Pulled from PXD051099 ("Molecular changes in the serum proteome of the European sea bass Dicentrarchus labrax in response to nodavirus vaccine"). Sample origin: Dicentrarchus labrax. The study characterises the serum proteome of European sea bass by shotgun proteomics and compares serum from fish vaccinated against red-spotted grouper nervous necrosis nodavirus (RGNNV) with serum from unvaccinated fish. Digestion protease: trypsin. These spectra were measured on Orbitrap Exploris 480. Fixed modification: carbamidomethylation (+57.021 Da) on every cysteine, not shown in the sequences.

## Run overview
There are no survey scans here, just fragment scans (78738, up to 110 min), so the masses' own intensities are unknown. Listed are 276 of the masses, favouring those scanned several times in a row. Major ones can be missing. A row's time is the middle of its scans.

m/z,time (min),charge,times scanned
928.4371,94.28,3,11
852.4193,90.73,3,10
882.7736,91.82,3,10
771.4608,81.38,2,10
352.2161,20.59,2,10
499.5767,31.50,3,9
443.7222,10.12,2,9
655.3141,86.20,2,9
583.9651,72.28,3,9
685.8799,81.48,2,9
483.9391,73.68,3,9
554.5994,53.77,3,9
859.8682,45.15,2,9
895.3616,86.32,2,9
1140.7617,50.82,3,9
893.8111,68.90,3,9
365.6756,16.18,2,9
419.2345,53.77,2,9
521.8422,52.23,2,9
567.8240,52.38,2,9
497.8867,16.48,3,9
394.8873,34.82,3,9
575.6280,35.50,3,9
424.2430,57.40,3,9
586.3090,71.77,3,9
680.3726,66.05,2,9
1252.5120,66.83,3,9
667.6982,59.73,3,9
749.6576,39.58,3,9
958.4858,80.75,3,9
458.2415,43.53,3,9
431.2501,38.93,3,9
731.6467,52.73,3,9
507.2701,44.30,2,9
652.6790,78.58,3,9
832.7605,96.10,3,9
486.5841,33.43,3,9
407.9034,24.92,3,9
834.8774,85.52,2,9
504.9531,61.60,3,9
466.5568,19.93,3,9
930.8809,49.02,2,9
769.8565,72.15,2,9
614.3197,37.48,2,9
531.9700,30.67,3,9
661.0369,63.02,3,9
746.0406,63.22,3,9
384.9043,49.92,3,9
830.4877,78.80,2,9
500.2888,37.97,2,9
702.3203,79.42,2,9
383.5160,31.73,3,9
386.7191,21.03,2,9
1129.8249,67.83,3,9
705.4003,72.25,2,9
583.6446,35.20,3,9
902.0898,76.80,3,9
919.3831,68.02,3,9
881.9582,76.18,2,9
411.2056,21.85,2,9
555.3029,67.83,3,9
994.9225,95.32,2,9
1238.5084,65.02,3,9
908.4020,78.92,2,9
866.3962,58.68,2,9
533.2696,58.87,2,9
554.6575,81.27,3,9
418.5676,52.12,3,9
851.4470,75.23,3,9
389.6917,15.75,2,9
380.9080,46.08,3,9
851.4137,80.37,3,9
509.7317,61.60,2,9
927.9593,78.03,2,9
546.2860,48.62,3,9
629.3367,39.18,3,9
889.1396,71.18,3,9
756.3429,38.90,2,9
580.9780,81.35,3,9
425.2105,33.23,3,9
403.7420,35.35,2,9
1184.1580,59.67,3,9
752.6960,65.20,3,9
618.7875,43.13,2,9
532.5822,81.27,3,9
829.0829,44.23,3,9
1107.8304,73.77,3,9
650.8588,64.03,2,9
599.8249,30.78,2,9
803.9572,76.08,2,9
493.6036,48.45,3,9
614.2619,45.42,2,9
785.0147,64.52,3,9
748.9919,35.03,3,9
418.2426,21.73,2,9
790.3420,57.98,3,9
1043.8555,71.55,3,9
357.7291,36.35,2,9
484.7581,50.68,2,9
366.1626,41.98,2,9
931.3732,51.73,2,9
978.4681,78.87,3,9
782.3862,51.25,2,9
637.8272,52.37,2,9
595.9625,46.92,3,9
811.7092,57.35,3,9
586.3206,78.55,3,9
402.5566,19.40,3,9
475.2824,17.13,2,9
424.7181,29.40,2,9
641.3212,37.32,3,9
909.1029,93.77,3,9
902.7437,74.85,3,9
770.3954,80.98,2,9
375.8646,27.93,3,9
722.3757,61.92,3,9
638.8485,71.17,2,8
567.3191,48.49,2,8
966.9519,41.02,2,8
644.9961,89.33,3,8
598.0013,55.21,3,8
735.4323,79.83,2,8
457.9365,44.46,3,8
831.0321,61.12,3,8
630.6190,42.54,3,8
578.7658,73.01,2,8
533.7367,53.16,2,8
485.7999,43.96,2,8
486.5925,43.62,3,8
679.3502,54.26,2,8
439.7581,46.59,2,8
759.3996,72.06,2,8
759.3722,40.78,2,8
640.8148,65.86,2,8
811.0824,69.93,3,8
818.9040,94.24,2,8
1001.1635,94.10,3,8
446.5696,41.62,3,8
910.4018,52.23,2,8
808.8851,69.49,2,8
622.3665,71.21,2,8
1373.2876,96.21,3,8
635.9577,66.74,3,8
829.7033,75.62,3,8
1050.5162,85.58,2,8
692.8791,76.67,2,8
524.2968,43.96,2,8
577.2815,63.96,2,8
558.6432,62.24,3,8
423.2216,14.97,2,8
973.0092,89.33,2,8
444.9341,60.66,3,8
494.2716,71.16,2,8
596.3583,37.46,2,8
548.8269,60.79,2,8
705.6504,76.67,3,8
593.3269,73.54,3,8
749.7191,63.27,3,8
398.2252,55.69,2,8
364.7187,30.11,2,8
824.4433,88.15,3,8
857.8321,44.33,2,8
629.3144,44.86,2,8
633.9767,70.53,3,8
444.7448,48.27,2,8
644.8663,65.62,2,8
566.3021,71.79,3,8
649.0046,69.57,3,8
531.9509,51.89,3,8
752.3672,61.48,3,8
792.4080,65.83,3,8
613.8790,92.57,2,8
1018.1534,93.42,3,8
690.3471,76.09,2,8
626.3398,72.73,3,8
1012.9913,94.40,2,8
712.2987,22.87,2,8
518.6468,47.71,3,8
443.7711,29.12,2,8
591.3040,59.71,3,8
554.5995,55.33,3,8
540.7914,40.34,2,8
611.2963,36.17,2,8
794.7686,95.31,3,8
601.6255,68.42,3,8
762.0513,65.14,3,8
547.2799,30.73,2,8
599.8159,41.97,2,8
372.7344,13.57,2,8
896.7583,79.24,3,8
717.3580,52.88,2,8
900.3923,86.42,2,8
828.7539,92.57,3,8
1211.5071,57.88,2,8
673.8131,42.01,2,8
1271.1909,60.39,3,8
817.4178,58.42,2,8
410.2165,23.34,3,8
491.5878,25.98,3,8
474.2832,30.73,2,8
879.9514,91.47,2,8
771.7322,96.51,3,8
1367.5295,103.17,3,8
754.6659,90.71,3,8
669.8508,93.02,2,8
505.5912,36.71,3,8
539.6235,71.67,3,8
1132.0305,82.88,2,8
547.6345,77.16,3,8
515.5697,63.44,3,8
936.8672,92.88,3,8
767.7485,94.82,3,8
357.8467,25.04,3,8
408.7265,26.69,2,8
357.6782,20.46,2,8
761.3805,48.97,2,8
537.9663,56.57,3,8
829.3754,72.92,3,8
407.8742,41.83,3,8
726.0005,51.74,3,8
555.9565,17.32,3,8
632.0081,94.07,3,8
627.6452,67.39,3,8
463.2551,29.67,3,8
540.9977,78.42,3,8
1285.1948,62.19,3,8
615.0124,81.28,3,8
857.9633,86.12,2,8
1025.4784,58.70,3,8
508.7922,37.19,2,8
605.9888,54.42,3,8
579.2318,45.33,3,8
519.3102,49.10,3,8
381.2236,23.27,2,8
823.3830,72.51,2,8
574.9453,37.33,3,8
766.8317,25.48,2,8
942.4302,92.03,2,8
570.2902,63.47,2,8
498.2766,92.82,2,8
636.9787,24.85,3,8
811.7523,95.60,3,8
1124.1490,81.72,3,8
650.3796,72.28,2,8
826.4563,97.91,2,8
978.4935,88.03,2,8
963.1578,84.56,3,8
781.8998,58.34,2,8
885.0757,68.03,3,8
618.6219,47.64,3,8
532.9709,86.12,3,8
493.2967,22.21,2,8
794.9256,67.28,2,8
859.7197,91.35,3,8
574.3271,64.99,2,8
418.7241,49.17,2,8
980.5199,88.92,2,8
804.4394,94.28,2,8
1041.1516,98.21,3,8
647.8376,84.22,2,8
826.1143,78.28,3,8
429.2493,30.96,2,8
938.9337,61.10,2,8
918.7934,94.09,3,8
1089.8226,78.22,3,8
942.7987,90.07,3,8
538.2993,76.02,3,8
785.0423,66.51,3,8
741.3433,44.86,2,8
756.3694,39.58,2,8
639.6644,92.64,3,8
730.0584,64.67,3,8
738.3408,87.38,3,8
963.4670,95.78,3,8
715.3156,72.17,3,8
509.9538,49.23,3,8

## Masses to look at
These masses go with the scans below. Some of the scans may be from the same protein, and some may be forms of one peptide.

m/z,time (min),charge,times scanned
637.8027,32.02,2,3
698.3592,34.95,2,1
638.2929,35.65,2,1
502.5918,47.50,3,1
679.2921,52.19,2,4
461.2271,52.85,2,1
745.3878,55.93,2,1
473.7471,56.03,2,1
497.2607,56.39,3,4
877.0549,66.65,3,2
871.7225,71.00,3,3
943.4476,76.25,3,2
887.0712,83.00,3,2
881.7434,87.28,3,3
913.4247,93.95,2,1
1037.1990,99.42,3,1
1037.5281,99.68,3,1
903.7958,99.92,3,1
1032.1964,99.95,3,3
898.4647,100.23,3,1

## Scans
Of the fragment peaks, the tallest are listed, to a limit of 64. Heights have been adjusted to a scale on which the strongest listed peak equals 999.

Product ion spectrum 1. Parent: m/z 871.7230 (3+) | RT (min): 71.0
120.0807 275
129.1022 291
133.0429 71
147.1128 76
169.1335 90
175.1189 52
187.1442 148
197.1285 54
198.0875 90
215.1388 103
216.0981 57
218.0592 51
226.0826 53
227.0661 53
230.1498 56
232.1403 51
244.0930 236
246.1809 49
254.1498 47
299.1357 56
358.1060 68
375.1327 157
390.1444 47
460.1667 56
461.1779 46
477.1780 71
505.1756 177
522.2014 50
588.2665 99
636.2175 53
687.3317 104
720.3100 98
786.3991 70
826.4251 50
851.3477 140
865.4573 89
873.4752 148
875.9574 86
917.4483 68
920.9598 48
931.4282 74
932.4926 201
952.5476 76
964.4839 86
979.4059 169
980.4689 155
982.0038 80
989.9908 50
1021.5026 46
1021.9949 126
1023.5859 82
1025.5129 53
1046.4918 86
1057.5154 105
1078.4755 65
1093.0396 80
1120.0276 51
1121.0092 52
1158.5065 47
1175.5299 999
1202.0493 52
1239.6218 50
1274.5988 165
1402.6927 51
Matched peaks: 120.0807 is immonium F, 169.1335 is internal VP-CO, 175.1189 is y1, 197.1285 is internal VP, 216.0981 is a2, 226.0826 is b2-H2O, 227.0661 is b2-NH3, 230.1498 is internal TK, 232.1403 is y2, 244.0930 is b2, 358.1060 is b3-NH3, 375.1327 is b3, 460.1667 is internal DENT, 505.1756 is b4-NH3, 522.2014 is b4, 588.2665 is y10++, 636.2175 is b5-NH3, 720.3100 is y6, 851.3477 is y7, 931.4282 is y16++, 979.4059 is y8, 1046.4918 is y18++, 1078.4755 is y9, 1120.0276 is y19++, 1158.5065 is y10-NH3, 1175.5299 is y10, 1274.5988 is y11, 1402.6927 is y12
Proposed peptide: QDMFMVDENTKVPVQMMNNEGR
Conf.: confident
Alternative assignments: none in contention
Source protein: Thyroxine-binding globulin (LOC127375470, A0A8P4KNY5)

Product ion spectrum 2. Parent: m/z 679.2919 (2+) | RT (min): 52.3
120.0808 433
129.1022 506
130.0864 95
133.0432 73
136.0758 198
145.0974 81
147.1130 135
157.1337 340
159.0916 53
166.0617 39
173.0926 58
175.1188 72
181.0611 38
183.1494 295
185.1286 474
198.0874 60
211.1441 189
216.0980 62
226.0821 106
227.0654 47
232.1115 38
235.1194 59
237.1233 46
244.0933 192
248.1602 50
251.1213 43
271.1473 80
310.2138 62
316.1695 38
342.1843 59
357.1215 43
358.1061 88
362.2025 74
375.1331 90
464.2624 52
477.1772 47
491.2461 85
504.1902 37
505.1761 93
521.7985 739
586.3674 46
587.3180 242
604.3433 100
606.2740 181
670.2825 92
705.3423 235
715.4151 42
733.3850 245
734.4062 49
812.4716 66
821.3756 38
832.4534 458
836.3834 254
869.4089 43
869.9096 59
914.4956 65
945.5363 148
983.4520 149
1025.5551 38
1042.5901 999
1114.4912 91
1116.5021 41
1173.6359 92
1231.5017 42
Against scan 1, the neutral mass is about 1255.58 Da lighter. Recurring here: scan 1's b2 and b3. Moved by the same mass: scan 1's y12 to 147.1130 (y1 here).
Matched peaks: 120.0808 is immonium F, 129.1022 is y1-H2O, 130.0864 is y1-NH3, 147.1130 is y1, 216.0980 is a2, 226.0821 is b2-H2O, 227.0654 is b2-NH3, 244.0933 is b2, 248.1602 is y2, 357.1215 is b3-H2O, 358.1061 is b3-NH3, 362.2025 is y3, 375.1331 is b3, 491.2461 is y4, 504.1902 is b4-H2O, 505.1761 is b4-NH3, 606.2740 is y5, 670.2825 is parent-H2O++, 705.3423 is y6, 836.3834 is y7, 983.4520 is y8, 1114.4912 is y9
Proposed peptide: QDMFMVDENTK
Conf.: confident
Alternative assignments: none in contention
Source protein: Thyroxine-binding globulin (LOC127375470, A0A8P4KNY5)

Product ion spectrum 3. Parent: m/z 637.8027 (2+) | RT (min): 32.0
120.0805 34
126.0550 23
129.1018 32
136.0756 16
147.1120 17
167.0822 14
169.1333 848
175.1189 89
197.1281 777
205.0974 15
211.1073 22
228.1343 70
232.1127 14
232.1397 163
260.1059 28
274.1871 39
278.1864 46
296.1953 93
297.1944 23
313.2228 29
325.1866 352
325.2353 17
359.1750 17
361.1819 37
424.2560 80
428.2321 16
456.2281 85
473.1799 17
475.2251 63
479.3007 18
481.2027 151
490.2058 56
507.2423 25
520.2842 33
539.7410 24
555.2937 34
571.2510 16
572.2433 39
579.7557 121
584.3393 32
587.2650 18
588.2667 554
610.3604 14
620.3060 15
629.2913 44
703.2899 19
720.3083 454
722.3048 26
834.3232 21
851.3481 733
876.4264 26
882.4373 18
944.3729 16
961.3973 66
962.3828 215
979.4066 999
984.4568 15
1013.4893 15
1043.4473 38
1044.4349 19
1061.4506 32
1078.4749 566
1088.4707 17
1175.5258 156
Relative to scan 1, this peptide measures about 1338.56 Da lighter. Recurring here: scan 1's y1, y2, y6, y7, y8, y9, y10 and y10++.
Matched peaks: 169.1333 is a2, 175.1189 is y1, 197.1281 is b2, 228.1343 is internal VQ, 232.1127 is internal QM-CO, 232.1397 is y2, 260.1059 is internal QM, 278.1864 is b3-H2O, 296.1953 is b3, 325.1866 is internal PVQ, 359.1750 is internal VQM, 361.1819 is y3, 424.2560 is b4, 456.2281 is internal PVQM, 475.2251 is y4, 481.2027 is y8-H2O++, 490.2058 is y8++, 539.7410 is y9++, 555.2937 is b5, 572.2433 is y5-NH3, 579.7557 is y10-NH3++, 587.2650 is internal PVQMM, 588.2667 is y10++, 629.2913 is parent-NH3++, 720.3083 is y6, 834.3232 is y7-NH3, 851.3481 is y7, 961.3973 is y8-H2O, 962.3828 is y8-NH3, 979.4066 is y8, 1061.4506 is y9-NH3, 1078.4749 is y9, 1175.5258 is y10
Proposed peptide: VPVQMMNNEGR
Conf.: confident
Alternative assignments: none in contention
Source protein: Thyroxine-binding globulin (LOC127375470, A0A8P4KNY5)

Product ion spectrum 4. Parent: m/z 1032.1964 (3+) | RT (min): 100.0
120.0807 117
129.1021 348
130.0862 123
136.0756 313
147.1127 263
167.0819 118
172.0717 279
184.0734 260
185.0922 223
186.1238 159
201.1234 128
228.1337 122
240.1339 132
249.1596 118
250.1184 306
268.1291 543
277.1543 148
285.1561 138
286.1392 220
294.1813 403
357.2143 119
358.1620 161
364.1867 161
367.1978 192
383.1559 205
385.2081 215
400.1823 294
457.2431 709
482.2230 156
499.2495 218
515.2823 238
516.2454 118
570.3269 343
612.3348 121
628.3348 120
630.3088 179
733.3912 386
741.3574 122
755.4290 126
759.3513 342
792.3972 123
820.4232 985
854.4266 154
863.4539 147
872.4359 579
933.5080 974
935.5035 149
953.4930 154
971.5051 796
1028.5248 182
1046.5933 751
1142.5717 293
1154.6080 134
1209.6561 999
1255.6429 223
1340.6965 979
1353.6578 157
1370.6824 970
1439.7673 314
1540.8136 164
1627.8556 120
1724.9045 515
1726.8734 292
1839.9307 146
Matched peaks: 120.0807 is immonium F, 129.1021 is y1-H2O, 130.0862 is y1-NH3, 136.0756 is immonium Y, 147.1127 is y1, 167.0819 is internal PS-H2O, 172.0717 is internal GN, 185.0922 is internal PS, 186.1238 is internal GK, 201.1234 is internal TV, 228.1337 is internal NL, 268.1291 is internal PST-H2O, 277.1543 is y2-NH3, 285.1561 is internal GNL, 286.1392 is internal PST, 294.1813 is y2, 357.2143 is internal KID, 358.1620 is internal IDE, 364.1867 is internal ISY, 367.1978 is y5++, 385.2081 is internal PSTV, 400.1823 is internal GNLD, 457.2431 is y3, 515.2823 is b5, 516.2454 is internal PSTVM, 570.3269 is y4, 628.3348 is b12++, 630.3088 is b6, 733.3912 is y5, 759.3513 is b7, 820.4232 is y6, 854.4266 is b8-H2O, 872.4359 is b8, 933.5080 is y7, 953.4930 is b9-H2O, 971.5051 is b9, 1028.5248 is b10, 1046.5933 is y8, 1142.5717 is b11, 1209.6561 is y9, 1255.6429 is b12, 1340.6965 is y10, 1353.6578 is b13-NH3, 1370.6824 is b13, 1439.7673 is y11, 1540.8136 is y12, 1627.8556 is y13, 1724.9045 is y14, 1839.9307 is y15
Proposed peptide: TN[Deamidated]GKIDELVGNLDPSTVMYLISYIYFK
Conf.: probable
Alternative assignments: none in contention
Source protein: Thyroxine-binding globulin (LOC127375470, A0A8P4KNY5)

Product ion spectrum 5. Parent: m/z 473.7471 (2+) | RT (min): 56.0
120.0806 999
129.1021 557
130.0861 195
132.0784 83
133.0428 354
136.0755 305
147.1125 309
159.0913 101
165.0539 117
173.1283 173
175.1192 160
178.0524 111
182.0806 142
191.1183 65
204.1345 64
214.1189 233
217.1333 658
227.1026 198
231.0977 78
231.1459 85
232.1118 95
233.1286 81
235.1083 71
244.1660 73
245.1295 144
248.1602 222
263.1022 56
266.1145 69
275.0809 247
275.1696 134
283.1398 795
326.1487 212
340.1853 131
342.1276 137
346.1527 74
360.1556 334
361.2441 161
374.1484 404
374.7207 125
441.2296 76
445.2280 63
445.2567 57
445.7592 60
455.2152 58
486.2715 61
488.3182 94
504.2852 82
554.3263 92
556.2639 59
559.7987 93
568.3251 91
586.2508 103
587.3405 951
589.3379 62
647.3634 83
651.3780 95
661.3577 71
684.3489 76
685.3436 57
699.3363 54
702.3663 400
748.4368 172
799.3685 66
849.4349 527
Matched peaks: 120.0806 is immonium F, 129.1021 is y1-H2O, 130.0861 is y1-NH3, 147.1125 is y1, 217.1333 is a2, 227.1026 is internal PE, 235.1083 is internal FD-CO, 245.1295 is b2, 248.1602 is y2, 263.1022 is internal FD, 340.1853 is internal PEL, 342.1276 is internal DPE, 360.1556 is b3, 361.2441 is y3, 455.2152 is internal DPEL, 586.2508 is b5, 587.3405 is y5, 685.3436 is y6-NH3, 699.3363 is b6, 702.3663 is y6, 849.4349 is y7
Proposed peptide: PFDPELTK
Conf.: confident
Alternative assignments: none in contention
Source protein: Thyroxine-binding globulin (LOC127375470, A0A8P4KNY5)

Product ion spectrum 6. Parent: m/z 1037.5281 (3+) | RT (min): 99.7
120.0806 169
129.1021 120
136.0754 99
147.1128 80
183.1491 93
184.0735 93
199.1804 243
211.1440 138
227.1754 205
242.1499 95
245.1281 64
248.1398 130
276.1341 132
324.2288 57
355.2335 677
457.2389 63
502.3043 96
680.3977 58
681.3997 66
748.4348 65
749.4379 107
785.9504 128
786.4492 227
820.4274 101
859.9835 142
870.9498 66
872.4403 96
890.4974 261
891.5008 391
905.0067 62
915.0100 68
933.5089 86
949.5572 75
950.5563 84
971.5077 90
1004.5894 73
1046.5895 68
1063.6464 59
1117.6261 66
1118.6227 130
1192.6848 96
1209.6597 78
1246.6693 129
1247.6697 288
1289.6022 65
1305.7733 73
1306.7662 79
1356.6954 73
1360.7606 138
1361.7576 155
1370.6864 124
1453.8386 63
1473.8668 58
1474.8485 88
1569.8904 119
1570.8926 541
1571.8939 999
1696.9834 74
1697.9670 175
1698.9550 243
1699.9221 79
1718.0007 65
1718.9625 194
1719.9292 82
Compared with scan 4, the neutral mass is about 16.00 Da heavier. Shared peaks include scan 4's b8, b9, b13, y1, y6, y7, y8 and y9. Moved by the same mass: scan 4's y10 to 1356.6954.
Matched peaks: 120.0806 is immonium F, 129.1021 is y1-H2O, 136.0754 is immonium Y, 147.1128 is y1, 820.4274 is y6, 870.9498 is y14++, 872.4403 is b8, 933.5089 is y7, 971.5077 is b9, 1046.5895 is y8, 1209.6597 is y9, 1356.6954 is y10, 1370.6864 is b13
Proposed peptide: TN[Deamidated]GKIDELVGNLDPSTVM[Oxidation]YLISYIYFK
Conf.: likely
Alternative assignments: none in contention
Source protein: Thyroxine-binding globulin (LOC127375470, A0A8P4KNY5), if the peptide is right

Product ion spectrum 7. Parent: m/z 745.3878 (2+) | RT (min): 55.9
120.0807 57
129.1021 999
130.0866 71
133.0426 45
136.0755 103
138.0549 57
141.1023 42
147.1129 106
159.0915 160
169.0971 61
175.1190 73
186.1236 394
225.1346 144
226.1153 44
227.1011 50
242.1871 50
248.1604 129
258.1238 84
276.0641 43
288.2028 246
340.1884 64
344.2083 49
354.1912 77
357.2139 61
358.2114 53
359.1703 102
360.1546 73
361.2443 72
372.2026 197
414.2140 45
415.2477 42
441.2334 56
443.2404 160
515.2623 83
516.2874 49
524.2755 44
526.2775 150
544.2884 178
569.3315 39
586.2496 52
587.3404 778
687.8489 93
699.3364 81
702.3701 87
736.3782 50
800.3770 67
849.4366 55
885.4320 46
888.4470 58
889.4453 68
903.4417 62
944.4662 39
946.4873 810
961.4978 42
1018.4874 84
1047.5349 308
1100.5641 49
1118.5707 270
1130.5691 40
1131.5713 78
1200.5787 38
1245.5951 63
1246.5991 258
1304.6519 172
Against scan 5, this peptide measures about 543.28 Da heavier. Recurring here: that scan's y1, y2, y3, y5, y6 and y7. Moved by the same mass: scan 5's b3 to 903.4417 (b8 here).
Matched peaks: 120.0807 is immonium F, 129.1021 is y1-H2O, 130.0866 is y1-NH3, 147.1129 is y1, 159.0915 is immonium W, 169.0971 is b2-NH3, 186.1236 is b2, 227.1011 is internal PE, 248.1604 is y2, 258.1238 is internal WA, 340.1884 is internal PEL, 344.2083 is a3, 354.1912 is b3-H2O, 359.1703 is internal WAT, 360.1546 is internal PFD, 361.2443 is y3, 372.2026 is b3, 415.2477 is a4, 441.2334 is internal PELT, 443.2404 is b4, 515.2623 is y9-H2O++, 524.2755 is y9++, 526.2775 is b5-H2O, 544.2884 is b5, 569.3315 is y5-H2O, 586.2496 is internal PFDPE, 587.3404 is y5, 699.3364 is internal PFDPEL, 702.3701 is y6, 736.3782 is parent-H2O++, 849.4366 is y7, 885.4320 is b8-H2O, 903.4417 is b8, 946.4873 is y8, 1047.5349 is y9, 1100.5641 is y10-H2O, 1118.5707 is y10, 1304.6519 is y11
Proposed peptide: GKWATPFDPELTK
Conf.: confident
Alternative assignments: none in contention
Source protein: Thyroxine-binding globulin (LOC127375470, A0A8P4KNY5)

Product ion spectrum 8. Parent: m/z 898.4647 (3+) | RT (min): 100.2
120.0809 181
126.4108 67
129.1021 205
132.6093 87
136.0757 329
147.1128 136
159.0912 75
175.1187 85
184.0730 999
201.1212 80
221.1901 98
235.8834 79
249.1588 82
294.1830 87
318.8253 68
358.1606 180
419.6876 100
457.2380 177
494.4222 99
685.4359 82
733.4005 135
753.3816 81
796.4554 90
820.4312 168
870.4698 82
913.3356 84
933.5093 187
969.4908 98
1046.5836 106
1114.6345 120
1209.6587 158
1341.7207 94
Against scan 4, this peptide measures about 401.20 Da lighter. The peaks in common include that scan's y1, y2, y3, y5, y6, y7, y8 and y9. Shifted by that mass: scan 4's b7 to 358.1606 (b3 here), b13 to 969.4908 (b9 here).
Matched peaks: 120.0809 is immonium F, 129.1021 is y1-H2O, 136.0757 is immonium Y, 147.1128 is y1, 201.1212 is a2, 294.1830 is y2, 358.1606 is b3, 457.2380 is y3, 733.4005 is y5, 820.4312 is y6, 933.5093 is y7, 969.4908 is b9, 1046.5836 is y8, 1209.6587 is y9
Proposed peptide: IDELVGNLDPSTVMYLISYIYFK
Conf.: probable
Alternative assignments: none in contention
Source protein: Thyroxine-binding globulin (LOC127375470, A0A8P4KNY5)

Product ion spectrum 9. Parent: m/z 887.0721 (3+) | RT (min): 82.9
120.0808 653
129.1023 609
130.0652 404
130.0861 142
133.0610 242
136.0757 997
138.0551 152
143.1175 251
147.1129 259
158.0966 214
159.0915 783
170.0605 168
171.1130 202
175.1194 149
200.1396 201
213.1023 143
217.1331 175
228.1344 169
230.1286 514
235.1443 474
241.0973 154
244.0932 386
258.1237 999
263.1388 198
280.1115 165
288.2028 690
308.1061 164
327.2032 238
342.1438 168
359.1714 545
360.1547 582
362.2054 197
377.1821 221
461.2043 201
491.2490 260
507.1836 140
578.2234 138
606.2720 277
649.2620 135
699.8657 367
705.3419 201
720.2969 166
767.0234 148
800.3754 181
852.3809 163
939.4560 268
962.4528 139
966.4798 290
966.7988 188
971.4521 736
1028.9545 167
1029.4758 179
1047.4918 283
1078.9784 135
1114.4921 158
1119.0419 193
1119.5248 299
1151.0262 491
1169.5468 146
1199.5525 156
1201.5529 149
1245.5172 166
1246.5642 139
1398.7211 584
Against scan 2, this peptide measures about 1301.63 Da heavier. The peaks in common include that scan's y1, y3, y4, y5 and y6.
Matched peaks: 120.0808 is immonium F, 129.1023 is y1-H2O, 130.0861 is y1-NH3, 147.1129 is y1, 159.0915 is immonium W, 230.1286 is a2, 258.1237 is b2, 359.1714 is b3, 360.1547 is internal PFD, 362.2054 is y3, 461.2043 is internal TPFD, 491.2490 is y4, 606.2720 is y5, 705.3419 is y6, 852.3809 is y7, 939.4560 is y16-CH4SO++, 962.4528 is y16-H2O++, 971.4521 is y16++, 1028.9545 is y17++, 1151.0262 is y19++, 1169.5468 is y20-CH4SO++, 1201.5529 is y20++, 1245.5172 is y10
Proposed peptide: WATPFDPELTKQDMFM[Oxidation]VDENTK
Conf.: probable
Alternative assignments: WATPFDPELTKQDM[Oxidation]FMVDENTK, unlikely
Source protein: Thyroxine-binding globulin (LOC127375470, A0A8P4KNY5)

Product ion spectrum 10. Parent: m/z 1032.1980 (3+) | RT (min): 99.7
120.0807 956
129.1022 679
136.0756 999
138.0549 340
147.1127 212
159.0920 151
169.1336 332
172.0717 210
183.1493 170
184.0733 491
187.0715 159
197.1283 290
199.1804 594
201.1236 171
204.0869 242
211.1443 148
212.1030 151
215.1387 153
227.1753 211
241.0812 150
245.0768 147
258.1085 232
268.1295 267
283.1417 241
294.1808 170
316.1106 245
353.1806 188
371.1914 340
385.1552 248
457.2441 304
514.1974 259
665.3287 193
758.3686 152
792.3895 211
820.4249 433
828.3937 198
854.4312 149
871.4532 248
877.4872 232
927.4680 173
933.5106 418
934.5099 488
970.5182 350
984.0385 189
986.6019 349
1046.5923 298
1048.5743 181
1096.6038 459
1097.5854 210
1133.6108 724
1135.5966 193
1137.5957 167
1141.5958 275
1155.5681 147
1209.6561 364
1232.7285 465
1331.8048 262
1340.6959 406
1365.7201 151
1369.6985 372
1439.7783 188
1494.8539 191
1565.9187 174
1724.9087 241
Matched peaks: 120.0807 is immonium F, 129.1022 is y1-H2O, 136.0756 is immonium Y, 147.1127 is y1, 294.1808 is y2, 457.2441 is y3, 758.3686 is b7, 820.4249 is y6, 854.4312 is b8-NH3, 871.4532 is b8, 933.5106 is y7, 934.5099 is y7 13C, 970.5182 is b9, 1046.5923 is y8, 1137.5957 is b21++, 1141.5958 is b11, 1209.6561 is y9, 1340.6959 is y10, 1369.6985 is b13, 1439.7783 is y11, 1724.9087 is y14
Proposed peptide: TNGKIDELVGNLDPSTVMYLISYIYFK selected as M+1
Conf.: confident
Alternative assignments: none in contention
Source protein: Thyroxine-binding globulin (LOC127375470, A0A8P4KNY5)

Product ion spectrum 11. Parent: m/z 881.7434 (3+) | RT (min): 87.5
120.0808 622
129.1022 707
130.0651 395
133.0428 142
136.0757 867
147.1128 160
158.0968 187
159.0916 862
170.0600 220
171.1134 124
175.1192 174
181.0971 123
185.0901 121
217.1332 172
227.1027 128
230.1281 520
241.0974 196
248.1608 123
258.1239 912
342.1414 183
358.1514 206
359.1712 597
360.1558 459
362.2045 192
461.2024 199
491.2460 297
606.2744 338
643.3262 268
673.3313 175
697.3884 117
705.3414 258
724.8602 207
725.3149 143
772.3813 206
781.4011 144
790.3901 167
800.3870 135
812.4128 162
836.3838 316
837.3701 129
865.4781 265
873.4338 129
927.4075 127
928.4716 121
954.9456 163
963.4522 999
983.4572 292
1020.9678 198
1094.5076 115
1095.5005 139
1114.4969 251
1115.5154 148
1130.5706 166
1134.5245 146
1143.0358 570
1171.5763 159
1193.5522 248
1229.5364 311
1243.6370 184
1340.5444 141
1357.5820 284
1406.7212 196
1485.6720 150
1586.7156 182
Against scan 9, this peptide measures about 15.99 Da lighter. The peaks in common include scan 9's b2, b3, y1, y3, y4, y5 and y6. Shifted by that mass, divided by the ion's charge: that scan's y7 to 836.3838, y16++ to 963.4522, y17++ to 1020.9678, y19++ to 1143.0358, y20++ to 1193.5522.
Matched peaks: 120.0808 is immonium F, 129.1022 is y1-H2O, 147.1128 is y1, 159.0916 is immonium W, 227.1027 is internal PE, 230.1281 is a2, 248.1608 is y2, 258.1239 is b2, 359.1712 is b3, 360.1558 is internal PFD, 362.2045 is y3, 461.2024 is internal TPFD, 491.2460 is y4, 606.2744 is y5, 697.3884 is internal PELTKQ, 705.3414 is y6, 836.3838 is y7, 954.9456 is y16-NH3++, 963.4522 is y16++, 983.4572 is y8, 1020.9678 is y17++, 1094.5076 is y18++, 1114.4969 is y9, 1134.5245 is y19-NH3++, 1143.0358 is y19++, 1193.5522 is y20++, 1340.5444 is y11-NH3, 1357.5820 is y11, 1485.6720 is y12, 1586.7156 is y13
Proposed peptide: WATPFDPELTKQDMFMVDENTK
Conf.: confident
Alternative assignments: none in contention
Source protein: Thyroxine-binding globulin (LOC127375470, A0A8P4KNY5)

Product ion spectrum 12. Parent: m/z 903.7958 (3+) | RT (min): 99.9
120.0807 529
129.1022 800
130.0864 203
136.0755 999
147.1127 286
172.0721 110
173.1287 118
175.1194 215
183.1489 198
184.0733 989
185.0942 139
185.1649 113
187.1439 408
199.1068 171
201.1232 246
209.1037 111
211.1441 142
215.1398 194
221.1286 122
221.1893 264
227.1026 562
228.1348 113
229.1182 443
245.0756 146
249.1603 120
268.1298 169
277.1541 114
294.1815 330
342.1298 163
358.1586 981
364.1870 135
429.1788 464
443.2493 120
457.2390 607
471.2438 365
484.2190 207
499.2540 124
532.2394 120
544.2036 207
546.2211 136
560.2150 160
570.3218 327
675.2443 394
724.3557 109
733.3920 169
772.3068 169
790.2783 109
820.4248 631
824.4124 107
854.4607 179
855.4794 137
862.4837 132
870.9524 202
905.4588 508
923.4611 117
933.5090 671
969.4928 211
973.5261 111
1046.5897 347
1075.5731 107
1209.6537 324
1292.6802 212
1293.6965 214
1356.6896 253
Relative to scan 8, the neutral mass is about 15.99 Da heavier. The peaks in common include scan 8's y1, y2, y3, y5, y6, y7, y8 and y9.
Matched peaks: 120.0807 is immonium F, 129.1022 is y1-H2O, 130.0864 is y1-NH3, 136.0755 is immonium Y, 147.1127 is y1, 172.0721 is internal GN, 201.1232 is a2, 228.1348 is internal NL, 229.1182 is b2, 245.0756 is internal DE, 277.1541 is y2-NH3, 294.1815 is y2, 358.1586 is b3, 364.1870 is internal ISY, 443.2493 is a4, 457.2390 is y3, 471.2438 is b4, 532.2394 is internal PSTVM[Oxidation], 724.3557 is b7-NH3, 733.3920 is y5, 820.4248 is y6, 854.4607 is b8, 870.9524 is y14++, 933.5090 is y7, 969.4928 is b9, 1046.5897 is y8, 1209.6537 is y9, 1356.6896 is y10
Proposed peptide: IDELVGNLDPSTVM[Oxidation]YLISYIYFK
Conf.: confident
Alternative assignments: none in contention
Source protein: Thyroxine-binding globulin (LOC127375470, A0A8P4KNY5)

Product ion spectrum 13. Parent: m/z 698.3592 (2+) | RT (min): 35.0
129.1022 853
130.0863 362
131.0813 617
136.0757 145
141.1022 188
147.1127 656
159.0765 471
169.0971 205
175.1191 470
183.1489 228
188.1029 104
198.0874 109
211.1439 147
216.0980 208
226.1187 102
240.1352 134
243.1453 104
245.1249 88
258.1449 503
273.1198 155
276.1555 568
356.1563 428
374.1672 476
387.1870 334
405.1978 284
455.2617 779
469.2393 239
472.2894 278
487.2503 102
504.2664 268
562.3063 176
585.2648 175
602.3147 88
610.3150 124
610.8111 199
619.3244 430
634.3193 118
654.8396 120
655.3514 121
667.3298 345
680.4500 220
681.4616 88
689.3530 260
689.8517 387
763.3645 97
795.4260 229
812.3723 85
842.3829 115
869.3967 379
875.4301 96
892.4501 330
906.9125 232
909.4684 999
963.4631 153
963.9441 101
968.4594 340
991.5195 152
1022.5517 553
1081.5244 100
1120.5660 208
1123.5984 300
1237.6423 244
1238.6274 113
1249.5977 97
Matched peaks: 129.1022 is y1-H2O, 130.0863 is y1-NH3, 131.0813 is a2, 136.0757 is immonium Y, 147.1127 is y1, 159.0765 is b2, 188.1029 is internal NT-CO, 198.0874 is internal NT-H2O, 216.0980 is internal NT, 243.1453 is internal NK, 245.1249 is a3, 258.1449 is y2-H2O, 273.1198 is b3, 276.1555 is y2, 356.1563 is b4-H2O, 374.1672 is b4, 387.1870 is y3-H2O, 405.1978 is y3, 469.2393 is b5-H2O, 487.2503 is b5, 504.2664 is y4, 562.3063 is y9++, 610.3150 is y10-H2O++, 610.8111 is y10-NH3++, 619.3244 is y10++, 654.8396 is y11++, 667.3298 is y5, 689.3530 is parent-H2O++, 689.8517 is parent-NH3++, 795.4260 is y6, 875.4301 is b8-NH3, 892.4501 is b8, 909.4684 is y7, 991.5195 is b9, 1022.5517 is y8, 1120.5660 is b10, 1123.5984 is y9, 1237.6423 is y10, 1249.5977 is b11
Proposed peptide: SANTINKYVEEK
Conf.: confident
Alternative assignments: none in contention
Source protein: Thyroxine-binding globulin (LOC127375470, A0A8P4KNY5)

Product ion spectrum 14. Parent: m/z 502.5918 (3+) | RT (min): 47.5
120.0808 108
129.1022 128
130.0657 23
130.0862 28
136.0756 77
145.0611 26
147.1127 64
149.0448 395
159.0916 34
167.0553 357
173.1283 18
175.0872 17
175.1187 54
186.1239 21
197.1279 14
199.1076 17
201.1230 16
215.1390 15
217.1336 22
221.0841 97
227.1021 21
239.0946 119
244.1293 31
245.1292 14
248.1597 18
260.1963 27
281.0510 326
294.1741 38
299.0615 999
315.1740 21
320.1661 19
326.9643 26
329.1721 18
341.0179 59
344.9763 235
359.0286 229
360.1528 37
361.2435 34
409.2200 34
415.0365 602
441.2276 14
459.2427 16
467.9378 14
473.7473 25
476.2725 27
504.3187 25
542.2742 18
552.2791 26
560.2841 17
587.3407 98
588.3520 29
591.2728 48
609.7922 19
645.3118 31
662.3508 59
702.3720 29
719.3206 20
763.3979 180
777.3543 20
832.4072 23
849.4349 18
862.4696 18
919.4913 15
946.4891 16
Matched peaks: 120.0808 is immonium F, 129.1022 is y1-H2O, 130.0862 is y1-NH3, 147.1127 is y1, 159.0916 is immonium W, 186.1239 is b2, 248.1597 is y2, 294.1741 is y5++, 320.1661 is b6-H2O++, 329.1721 is b6++, 361.2435 is y3, 441.2276 is b4-H2O, 473.7473 is y8++, 542.2742 is b5-H2O, 560.2841 is b5, 587.3407 is y5, 702.3720 is y6, 832.4072 is y7-NH3, 849.4349 is y7, 946.4891 is y8
Proposed peptide: GKW[Oxidation]ATPFDPELTK
Conf.: possible
Alternative assignments: none in contention
Source protein: Thyroxine-binding globulin (LOC127375470, A0A8P4KNY5), if the peptide is right

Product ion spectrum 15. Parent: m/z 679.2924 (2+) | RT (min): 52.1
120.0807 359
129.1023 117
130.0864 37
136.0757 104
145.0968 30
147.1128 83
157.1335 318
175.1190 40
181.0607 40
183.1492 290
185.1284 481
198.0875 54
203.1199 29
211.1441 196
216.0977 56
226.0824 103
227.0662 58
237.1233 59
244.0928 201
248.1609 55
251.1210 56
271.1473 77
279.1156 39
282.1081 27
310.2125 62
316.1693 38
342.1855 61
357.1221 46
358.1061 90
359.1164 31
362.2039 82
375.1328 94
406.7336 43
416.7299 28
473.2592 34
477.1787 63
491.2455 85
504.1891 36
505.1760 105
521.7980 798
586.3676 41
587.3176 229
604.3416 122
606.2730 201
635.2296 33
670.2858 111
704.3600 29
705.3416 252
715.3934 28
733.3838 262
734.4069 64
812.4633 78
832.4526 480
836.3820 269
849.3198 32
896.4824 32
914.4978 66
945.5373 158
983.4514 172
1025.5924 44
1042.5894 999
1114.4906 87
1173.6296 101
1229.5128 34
Same precursor as scan 2 and at about the same time. The peaks in common include that scan's y2, y3, y4, y5, y6, y7, y8 and y9.
Matched peaks: 120.0807 is immonium F, 129.1023 is y1-H2O, 130.0864 is y1-NH3, 147.1128 is y1, 216.0977 is a2, 226.0824 is b2-H2O, 227.0662 is b2-NH3, 244.0928 is b2, 248.1609 is y2, 357.1221 is b3-H2O, 358.1061 is b3-NH3, 362.2039 is y3, 375.1328 is b3, 491.2455 is y4, 504.1891 is b4-H2O, 505.1760 is b4-NH3, 606.2730 is y5, 635.2296 is b5-H2O, 670.2858 is parent-H2O++, 705.3416 is y6, 836.3820 is y7, 849.3198 is b7-H2O, 983.4514 is y8, 1114.4906 is y9, 1229.5128 is y10
Proposed peptide: QDMFMVDENTK
Conf.: confident
Alternative assignments: none in contention
Source protein: Thyroxine-binding globulin (LOC127375470, A0A8P4KNY5)

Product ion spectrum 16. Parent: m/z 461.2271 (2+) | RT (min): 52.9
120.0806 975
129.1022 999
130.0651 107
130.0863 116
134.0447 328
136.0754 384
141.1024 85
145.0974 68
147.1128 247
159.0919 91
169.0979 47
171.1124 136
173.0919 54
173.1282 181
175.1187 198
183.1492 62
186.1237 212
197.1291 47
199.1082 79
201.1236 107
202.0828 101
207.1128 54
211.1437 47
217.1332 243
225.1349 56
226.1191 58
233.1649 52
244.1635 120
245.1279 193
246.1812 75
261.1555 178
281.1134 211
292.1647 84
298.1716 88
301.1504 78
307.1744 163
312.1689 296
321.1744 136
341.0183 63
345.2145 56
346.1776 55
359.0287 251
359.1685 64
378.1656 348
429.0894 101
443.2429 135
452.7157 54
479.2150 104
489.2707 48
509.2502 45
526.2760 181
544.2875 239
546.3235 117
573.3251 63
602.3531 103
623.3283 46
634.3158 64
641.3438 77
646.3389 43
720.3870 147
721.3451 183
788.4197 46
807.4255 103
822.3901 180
Compared with scan 7, this peptide measures about 568.32 Da lighter. Shared peaks include that scan's b2, b4 and b5. Moved by the same mass: that scan's y6 to 134.0447 (y1 here), y7 to 281.1134 (y2 here), y8 to 378.1656 (y3 here), y9 to 479.2150 (y4 here).
Matched peaks: 120.0806 is immonium F, 134.0447 is y1, 159.0919 is immonium W, 169.0979 is b2-NH3, 186.1237 is b2, 281.1134 is y2, 312.1689 is b6-H2O++, 321.1744 is b6++, 346.1776 is internal TPF, 378.1656 is y3, 443.2429 is b4, 452.7157 is parent-NH3++, 479.2150 is y4, 526.2760 is b5-H2O, 544.2875 is b5, 623.3283 is b6-H2O, 641.3438 is b6, 788.4197 is b7
Proposed peptide: GKWATPFD
Conf.: confident
Alternative assignments: none in contention
Source protein: Thyroxine-binding globulin (LOC127375470, A0A8P4KNY5)

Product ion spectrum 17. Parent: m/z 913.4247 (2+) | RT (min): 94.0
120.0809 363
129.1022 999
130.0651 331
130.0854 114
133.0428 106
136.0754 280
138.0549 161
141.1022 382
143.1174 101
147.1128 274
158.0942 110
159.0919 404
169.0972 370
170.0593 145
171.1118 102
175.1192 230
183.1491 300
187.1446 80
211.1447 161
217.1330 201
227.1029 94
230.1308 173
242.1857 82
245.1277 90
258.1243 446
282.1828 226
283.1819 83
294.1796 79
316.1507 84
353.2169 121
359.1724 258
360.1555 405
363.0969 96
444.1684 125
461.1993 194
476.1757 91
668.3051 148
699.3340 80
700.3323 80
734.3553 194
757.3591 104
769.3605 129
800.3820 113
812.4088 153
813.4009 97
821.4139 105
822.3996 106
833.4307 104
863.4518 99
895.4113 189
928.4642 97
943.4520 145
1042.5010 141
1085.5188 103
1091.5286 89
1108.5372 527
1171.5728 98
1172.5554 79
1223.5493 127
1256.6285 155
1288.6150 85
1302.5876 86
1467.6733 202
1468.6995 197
Against scan 11, the neutral mass is about 817.37 Da lighter. Shared peaks include scan 11's b2 and b3. Moved by the same mass, divided by the ion's charge: that scan's y12 to 668.3051 (y5 here), y19++ to 734.3553 (y12++ here).
Matched peaks: 120.0809 is immonium F, 159.0919 is immonium W, 230.1308 is a2, 258.1243 is b2, 359.1724 is b3, 360.1555 is internal PFD, 668.3051 is y5, 699.3340 is b12-NH3++, 734.3553 is y12++, 769.3605 is y6, 1091.5286 is y9-NH3, 1108.5372 is y9, 1223.5493 is y10, 1467.6733 is y12
Proposed peptide: WATPFDPELTKQDMF
Conf.: likely
Alternative assignments: none in contention
Source protein: Thyroxine-binding globulin (LOC127375470, A0A8P4KNY5), if the peptide is right

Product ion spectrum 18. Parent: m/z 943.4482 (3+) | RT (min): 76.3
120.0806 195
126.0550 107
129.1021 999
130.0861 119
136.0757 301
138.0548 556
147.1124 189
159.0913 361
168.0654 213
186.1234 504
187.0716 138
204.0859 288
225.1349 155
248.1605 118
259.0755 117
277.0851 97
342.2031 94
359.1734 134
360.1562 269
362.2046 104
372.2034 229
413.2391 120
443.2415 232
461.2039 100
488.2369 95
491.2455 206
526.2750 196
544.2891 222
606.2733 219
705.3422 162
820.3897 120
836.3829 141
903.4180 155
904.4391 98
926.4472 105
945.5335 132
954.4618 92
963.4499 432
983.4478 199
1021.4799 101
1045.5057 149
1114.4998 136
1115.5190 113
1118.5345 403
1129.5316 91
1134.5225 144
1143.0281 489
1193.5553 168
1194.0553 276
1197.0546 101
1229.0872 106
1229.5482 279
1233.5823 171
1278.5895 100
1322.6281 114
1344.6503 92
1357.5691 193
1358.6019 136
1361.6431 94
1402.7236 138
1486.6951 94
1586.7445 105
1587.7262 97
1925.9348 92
Compared with scan 11, this peptide measures about 185.11 Da heavier. The peaks in common include scan 11's y7, y8, y9, y11, y13, y16++, y19++ and y20++. Shifted by that mass: scan 11's b2 to 443.2415 (b4 here), b3 to 544.2891 (b5 here).
Matched peaks: 120.0806 is immonium F, 129.1021 is y1-H2O, 130.0861 is y1-NH3, 147.1124 is y1, 159.0913 is immonium W, 186.1234 is b2, 248.1605 is y2, 359.1734 is internal WAT, 360.1562 is internal PFD, 362.2046 is y3, 372.2034 is b3, 443.2415 is b4, 461.2039 is internal TPFD, 491.2455 is y4, 526.2750 is b5-H2O, 544.2891 is b5, 606.2733 is y5, 705.3422 is y6, 836.3829 is y7, 954.4618 is y16-H2O++, 963.4499 is y16++, 983.4478 is y8, 1114.4998 is y9, 1129.5316 is b10, 1134.5225 is y19-NH3++, 1143.0281 is y19++, 1193.5553 is y20++, 1194.0553 is y20++ 13C, 1229.0872 is y21++, 1357.5691 is y11, 1586.7445 is y13
Proposed peptide: GKWATPFDPELTKQDMFMVDENTK
Conf.: confident
Alternative assignments: none in contention
Source protein: Thyroxine-binding globulin (LOC127375470, A0A8P4KNY5)

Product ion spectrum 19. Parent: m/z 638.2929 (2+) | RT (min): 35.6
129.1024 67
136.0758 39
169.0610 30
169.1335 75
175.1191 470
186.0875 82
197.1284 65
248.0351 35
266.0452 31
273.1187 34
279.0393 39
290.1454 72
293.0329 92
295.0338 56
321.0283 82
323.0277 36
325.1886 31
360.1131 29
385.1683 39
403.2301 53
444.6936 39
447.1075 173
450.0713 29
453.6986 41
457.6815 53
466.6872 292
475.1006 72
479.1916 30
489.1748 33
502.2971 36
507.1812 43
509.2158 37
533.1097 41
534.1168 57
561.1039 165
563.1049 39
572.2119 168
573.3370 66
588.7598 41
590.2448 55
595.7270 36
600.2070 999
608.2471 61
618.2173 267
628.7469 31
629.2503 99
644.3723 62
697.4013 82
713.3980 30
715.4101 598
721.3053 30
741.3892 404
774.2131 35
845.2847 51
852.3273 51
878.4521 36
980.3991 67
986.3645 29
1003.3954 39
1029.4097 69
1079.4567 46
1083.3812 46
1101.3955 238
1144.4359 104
Matched peaks: 169.1335 is a2, 175.1191 is y1, 197.1284 is b2, 588.7598 is y10++, 590.2448 is y5, 721.3053 is y6, 852.3273 is y7, 980.3991 is y8, 1079.4567 is y9
Proposed peptide: VPVQMMN[Deamidated]NEGR
Conf.: unlikely
Alternative assignments: VPVQMMNN[Deamidated]EGR, unlikely
Source protein: Thyroxine-binding globulin (LOC127375470, A0A8P4KNY5), if the peptide is right

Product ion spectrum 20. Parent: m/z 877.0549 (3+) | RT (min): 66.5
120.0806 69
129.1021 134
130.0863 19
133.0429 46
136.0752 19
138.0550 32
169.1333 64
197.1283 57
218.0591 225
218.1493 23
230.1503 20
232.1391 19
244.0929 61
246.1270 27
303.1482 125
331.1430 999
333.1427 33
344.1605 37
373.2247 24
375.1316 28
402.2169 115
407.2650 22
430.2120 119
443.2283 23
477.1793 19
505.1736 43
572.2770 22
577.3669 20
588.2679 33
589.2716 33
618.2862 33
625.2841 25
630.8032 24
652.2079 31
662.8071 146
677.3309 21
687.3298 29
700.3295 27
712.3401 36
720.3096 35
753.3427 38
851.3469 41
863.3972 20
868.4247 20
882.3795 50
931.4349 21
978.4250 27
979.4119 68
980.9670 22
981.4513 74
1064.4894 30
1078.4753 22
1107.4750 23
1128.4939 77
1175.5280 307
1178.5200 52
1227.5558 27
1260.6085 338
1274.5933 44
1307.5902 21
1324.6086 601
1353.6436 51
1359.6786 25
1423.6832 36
Relative to scan 1, the neutral mass is about 16.00 Da heavier. Recurring here: scan 1's y6, y7, y8, y9, y10, y10++, y11 and y16++.
Matched peaks: 120.0806 is immonium F, 232.1391 is y2, 244.0929 is b2, 344.1605 is y3-NH3, 375.1316 is b3, 505.1736 is b4-NH3, 588.2679 is y10++, 589.2716 is y5, 652.2079 is b5-NH3, 720.3096 is y6, 851.3469 is y7, 931.4349 is y16++, 979.4119 is y8, 980.9670 is y17++, 1078.4753 is y9, 1175.5280 is y10, 1274.5933 is y11
Proposed peptide: QDMFM[Oxidation]VDENTKVPVQMMNNEGR
Conf.: confident
Alternative assignments: none in contention
Source protein: Thyroxine-binding globulin (LOC127375470, A0A8P4KNY5)
Likely interfering peptide: CGLVPVM[Oxidation]VEQYDEAK/2 at m/z 877.41, with 218.0591 is b2, 218.1493 is y2, 331.1430 is b3, 430.2120 is b4, 625.2841 is y5, 753.3427 is y6, 882.3795 is y7, 981.4513 is y8, 1128.4939 is y9, 1227.5558 is y10, 1324.6086 is y11, 1423.6832 is y12

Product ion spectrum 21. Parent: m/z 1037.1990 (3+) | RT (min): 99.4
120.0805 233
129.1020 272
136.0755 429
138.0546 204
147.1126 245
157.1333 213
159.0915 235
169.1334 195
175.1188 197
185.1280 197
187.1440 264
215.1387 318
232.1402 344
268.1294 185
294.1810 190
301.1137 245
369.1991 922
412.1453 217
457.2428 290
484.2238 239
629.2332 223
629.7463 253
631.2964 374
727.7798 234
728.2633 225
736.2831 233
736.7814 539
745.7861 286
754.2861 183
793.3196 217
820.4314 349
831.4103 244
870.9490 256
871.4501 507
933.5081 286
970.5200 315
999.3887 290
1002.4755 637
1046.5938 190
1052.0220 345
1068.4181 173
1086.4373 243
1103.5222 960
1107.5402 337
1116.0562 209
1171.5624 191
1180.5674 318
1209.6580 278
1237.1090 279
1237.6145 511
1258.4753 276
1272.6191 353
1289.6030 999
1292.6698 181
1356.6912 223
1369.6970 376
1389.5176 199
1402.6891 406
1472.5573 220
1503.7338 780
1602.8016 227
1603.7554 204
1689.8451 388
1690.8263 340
Relative to scan 12, the neutral mass is about 400.21 Da heavier. Shared peaks include scan 12's y2, y3, y6, y7, y8, y9, y10 and y14++. Moved by the same mass: scan 12's b4 to 871.4501 (b8 here), b9 to 1369.6970 (b13 here).
Matched peaks: 120.0805 is immonium F, 129.1020 is y1-H2O, 136.0755 is immonium Y, 147.1126 is y1, 294.1810 is y2, 457.2428 is y3, 820.4314 is y6, 870.9490 is y14++, 871.4501 is b8, 933.5081 is y7, 970.5200 is b9, 1046.5938 is y8, 1209.6580 is y9, 1356.6912 is y10, 1369.6970 is b13
Proposed peptide: TNGKIDELVGNLDPSTVM[Oxidation]YLISYIYFK
Conf.: probable
Alternative assignments: none in contention
Source protein: Thyroxine-binding globulin (LOC127375470, A0A8P4KNY5)

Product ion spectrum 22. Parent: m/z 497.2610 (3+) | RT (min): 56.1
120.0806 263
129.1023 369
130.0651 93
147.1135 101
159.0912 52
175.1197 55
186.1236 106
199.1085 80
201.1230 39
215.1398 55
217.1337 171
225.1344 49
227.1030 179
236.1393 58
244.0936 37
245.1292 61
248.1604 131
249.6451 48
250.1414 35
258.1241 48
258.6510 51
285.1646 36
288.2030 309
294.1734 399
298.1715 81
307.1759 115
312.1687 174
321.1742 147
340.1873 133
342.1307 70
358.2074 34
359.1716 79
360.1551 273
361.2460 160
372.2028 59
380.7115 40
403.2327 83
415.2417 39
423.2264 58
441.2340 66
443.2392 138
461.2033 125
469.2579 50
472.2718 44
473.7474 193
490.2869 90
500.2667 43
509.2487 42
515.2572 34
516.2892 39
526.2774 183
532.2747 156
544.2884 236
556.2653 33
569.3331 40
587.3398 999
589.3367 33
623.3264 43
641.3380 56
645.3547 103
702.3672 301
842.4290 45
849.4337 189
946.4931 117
Same neutral mass as scan 7, in a different charge state and at about the same time. The peaks in common include scan 7's b5, y1, y2, y3, y5, y6, y7 and y8.
Matched peaks: 120.0806 is immonium F, 129.1023 is y1-H2O, 147.1135 is y1, 159.0912 is immonium W, 186.1236 is b2, 199.1085 is internal TP, 215.1398 is internal LT, 217.1337 is internal PF-CO, 227.1030 is internal PE, 245.1292 is internal PF, 248.1604 is y2, 258.1241 is internal WA, 285.1646 is y5-H2O++, 294.1734 is y5++, 312.1687 is b6-H2O++, 321.1742 is b6++, 340.1873 is internal PEL, 342.1307 is internal DPE, 359.1716 is internal WAT, 360.1551 is internal PFD, 361.2460 is y3, 372.2028 is b3, 415.2417 is a4, 441.2340 is internal PELT, 443.2392 is b4, 461.2033 is internal TPFD, 472.2718 is y4-H2O, 473.7474 is y8++, 490.2869 is y4, 516.2892 is a5, 526.2774 is b5-H2O, 544.2884 is b5, 556.2653 is b10-H2O++, 569.3331 is y5-H2O, 587.3398 is y5, 623.3264 is b6-H2O, 641.3380 is b6, 702.3672 is y6, 849.4337 is y7, 946.4931 is y8
Proposed peptide: GKWATPFDPELTK
Conf.: confident
Alternative assignments: none in contention
Source protein: Thyroxine-binding globulin (LOC127375470, A0A8P4KNY5)
Likely interfering peptide: IKDLENELEDIR/3 at m/z 496.26, with 175.1197 is y1, 288.2030 is y2, 403.2327 is y3, 532.2747 is y4, 645.3547 is y5, 842.4290 is b7

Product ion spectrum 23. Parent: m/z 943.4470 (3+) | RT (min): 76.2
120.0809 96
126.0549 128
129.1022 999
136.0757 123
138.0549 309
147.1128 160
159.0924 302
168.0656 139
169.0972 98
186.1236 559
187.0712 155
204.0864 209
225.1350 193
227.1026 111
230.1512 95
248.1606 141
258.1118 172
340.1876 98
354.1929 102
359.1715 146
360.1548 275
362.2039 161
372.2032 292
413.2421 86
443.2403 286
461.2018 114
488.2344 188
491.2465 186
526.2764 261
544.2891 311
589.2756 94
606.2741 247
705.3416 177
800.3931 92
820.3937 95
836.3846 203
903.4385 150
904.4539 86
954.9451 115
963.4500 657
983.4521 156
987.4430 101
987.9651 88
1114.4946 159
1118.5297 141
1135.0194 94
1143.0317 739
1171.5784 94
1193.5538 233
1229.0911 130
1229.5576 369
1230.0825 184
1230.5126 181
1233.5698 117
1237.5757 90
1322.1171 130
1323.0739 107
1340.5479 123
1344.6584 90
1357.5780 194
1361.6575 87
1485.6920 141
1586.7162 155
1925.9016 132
Same precursor as scan 18 and at about the same time. The peaks in common include that scan's y7, y8, y9, y11, y13, y16++, y19++ and y20++.
Matched peaks: 120.0809 is immonium F, 129.1022 is y1-H2O, 147.1128 is y1, 159.0924 is immonium W, 169.0972 is b2-NH3, 186.1236 is b2, 227.1026 is internal PE, 230.1512 is y2-H2O, 248.1606 is y2, 340.1876 is internal PEL, 354.1929 is b3-H2O, 359.1715 is internal WAT, 360.1548 is internal PFD, 362.2039 is y3, 372.2032 is b3, 443.2403 is b4, 461.2018 is internal TPFD, 491.2465 is y4, 526.2764 is b5-H2O, 544.2891 is b5, 606.2741 is y5, 705.3416 is y6, 836.3846 is y7, 903.4385 is b8, 954.9451 is y16-NH3++, 963.4500 is y16++, 983.4521 is y8, 1114.4946 is y9, 1143.0317 is y19++, 1193.5538 is y20++, 1322.1171 is y22++, 1340.5479 is y11-NH3, 1357.5780 is y11, 1586.7162 is y13, 1925.9016 is y16
Proposed peptide: GKWATPFDPELTKQDMFMVDENTK
Conf.: confident
Alternative assignments: none in contention
Source protein: Thyroxine-binding globulin (LOC127375470, A0A8P4KNY5)

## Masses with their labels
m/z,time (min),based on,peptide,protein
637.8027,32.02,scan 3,VPVQMMNNEGR,Thyroxine-binding globulin (A0A8P4KNY5)
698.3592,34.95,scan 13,SANTINKYVEEK,Thyroxine-binding globulin (A0A8P4KNY5)
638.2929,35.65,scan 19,VPVQMMN[Deamidated]NEGR (only a guess),"Thyroxine-binding globulin (A0A8P4KNY5), if the peptide is right"
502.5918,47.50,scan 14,GKW[Oxidation]ATPFDPELTK (only a guess),"Thyroxine-binding globulin (A0A8P4KNY5), if the peptide is right"
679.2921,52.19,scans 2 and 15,QDMFMVDENTK,Thyroxine-binding globulin (A0A8P4KNY5)
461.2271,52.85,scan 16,GKWATPFD,Thyroxine-binding globulin (A0A8P4KNY5)
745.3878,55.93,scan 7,GKWATPFDPELTK,Thyroxine-binding globulin (A0A8P4KNY5)
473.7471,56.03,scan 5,PFDPELTK,Thyroxine-binding globulin (A0A8P4KNY5)
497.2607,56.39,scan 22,GKWATPFDPELTK,Thyroxine-binding globulin (A0A8P4KNY5)
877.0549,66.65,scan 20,QDMFM[Oxidation]VDENTKVPVQMMNNEGR,Thyroxine-binding globulin (A0A8P4KNY5)
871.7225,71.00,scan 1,QDMFMVDENTKVPVQMMNNEGR,Thyroxine-binding globulin (A0A8P4KNY5)
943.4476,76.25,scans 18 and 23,GKWATPFDPELTKQDMFMVDENTK,Thyroxine-binding globulin (A0A8P4KNY5)
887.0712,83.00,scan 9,WATPFDPELTKQDMFM[Oxidation]VDENTK (site uncertain),Thyroxine-binding globulin (A0A8P4KNY5)
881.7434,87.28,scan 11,WATPFDPELTKQDMFMVDENTK,Thyroxine-binding globulin (A0A8P4KNY5)
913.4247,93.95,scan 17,WATPFDPELTKQDMF (uncertain),"Thyroxine-binding globulin (A0A8P4KNY5), if the peptide is right"
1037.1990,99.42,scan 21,TNGKIDELVGNLDPSTVM[Oxidation]YLISYIYFK,Thyroxine-binding globulin (A0A8P4KNY5)
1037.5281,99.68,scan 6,TN[Deamidated]GKIDELVGNLDPSTVM[Oxidation]YLISYIYFK (uncertain),"Thyroxine-binding globulin (A0A8P4KNY5), if the peptide is right"
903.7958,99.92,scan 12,IDELVGNLDPSTVM[Oxidation]YLISYIYFK,Thyroxine-binding globulin (A0A8P4KNY5)
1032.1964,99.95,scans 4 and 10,TNGKIDELVGNLDPSTVMYLISYIYFK selected as M+1,Thyroxine-binding globulin (A0A8P4KNY5)
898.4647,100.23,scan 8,IDELVGNLDPSTVMYLISYIYFK,Thyroxine-binding globulin (A0A8P4KNY5)

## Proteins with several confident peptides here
- Scans 1, 2, 3, 4, 5, 7, 8, 9, 10, 11, 12, 13, 15, 16, 18, 20, 21, 22 and 23: 11 peptides of Thyroxine-binding globulin (LOC127375470, A0A8P4KNY5). These scans cover residues 175-248 of its 415 residues. Scans 6, 14, 17 and 19 may belong here too.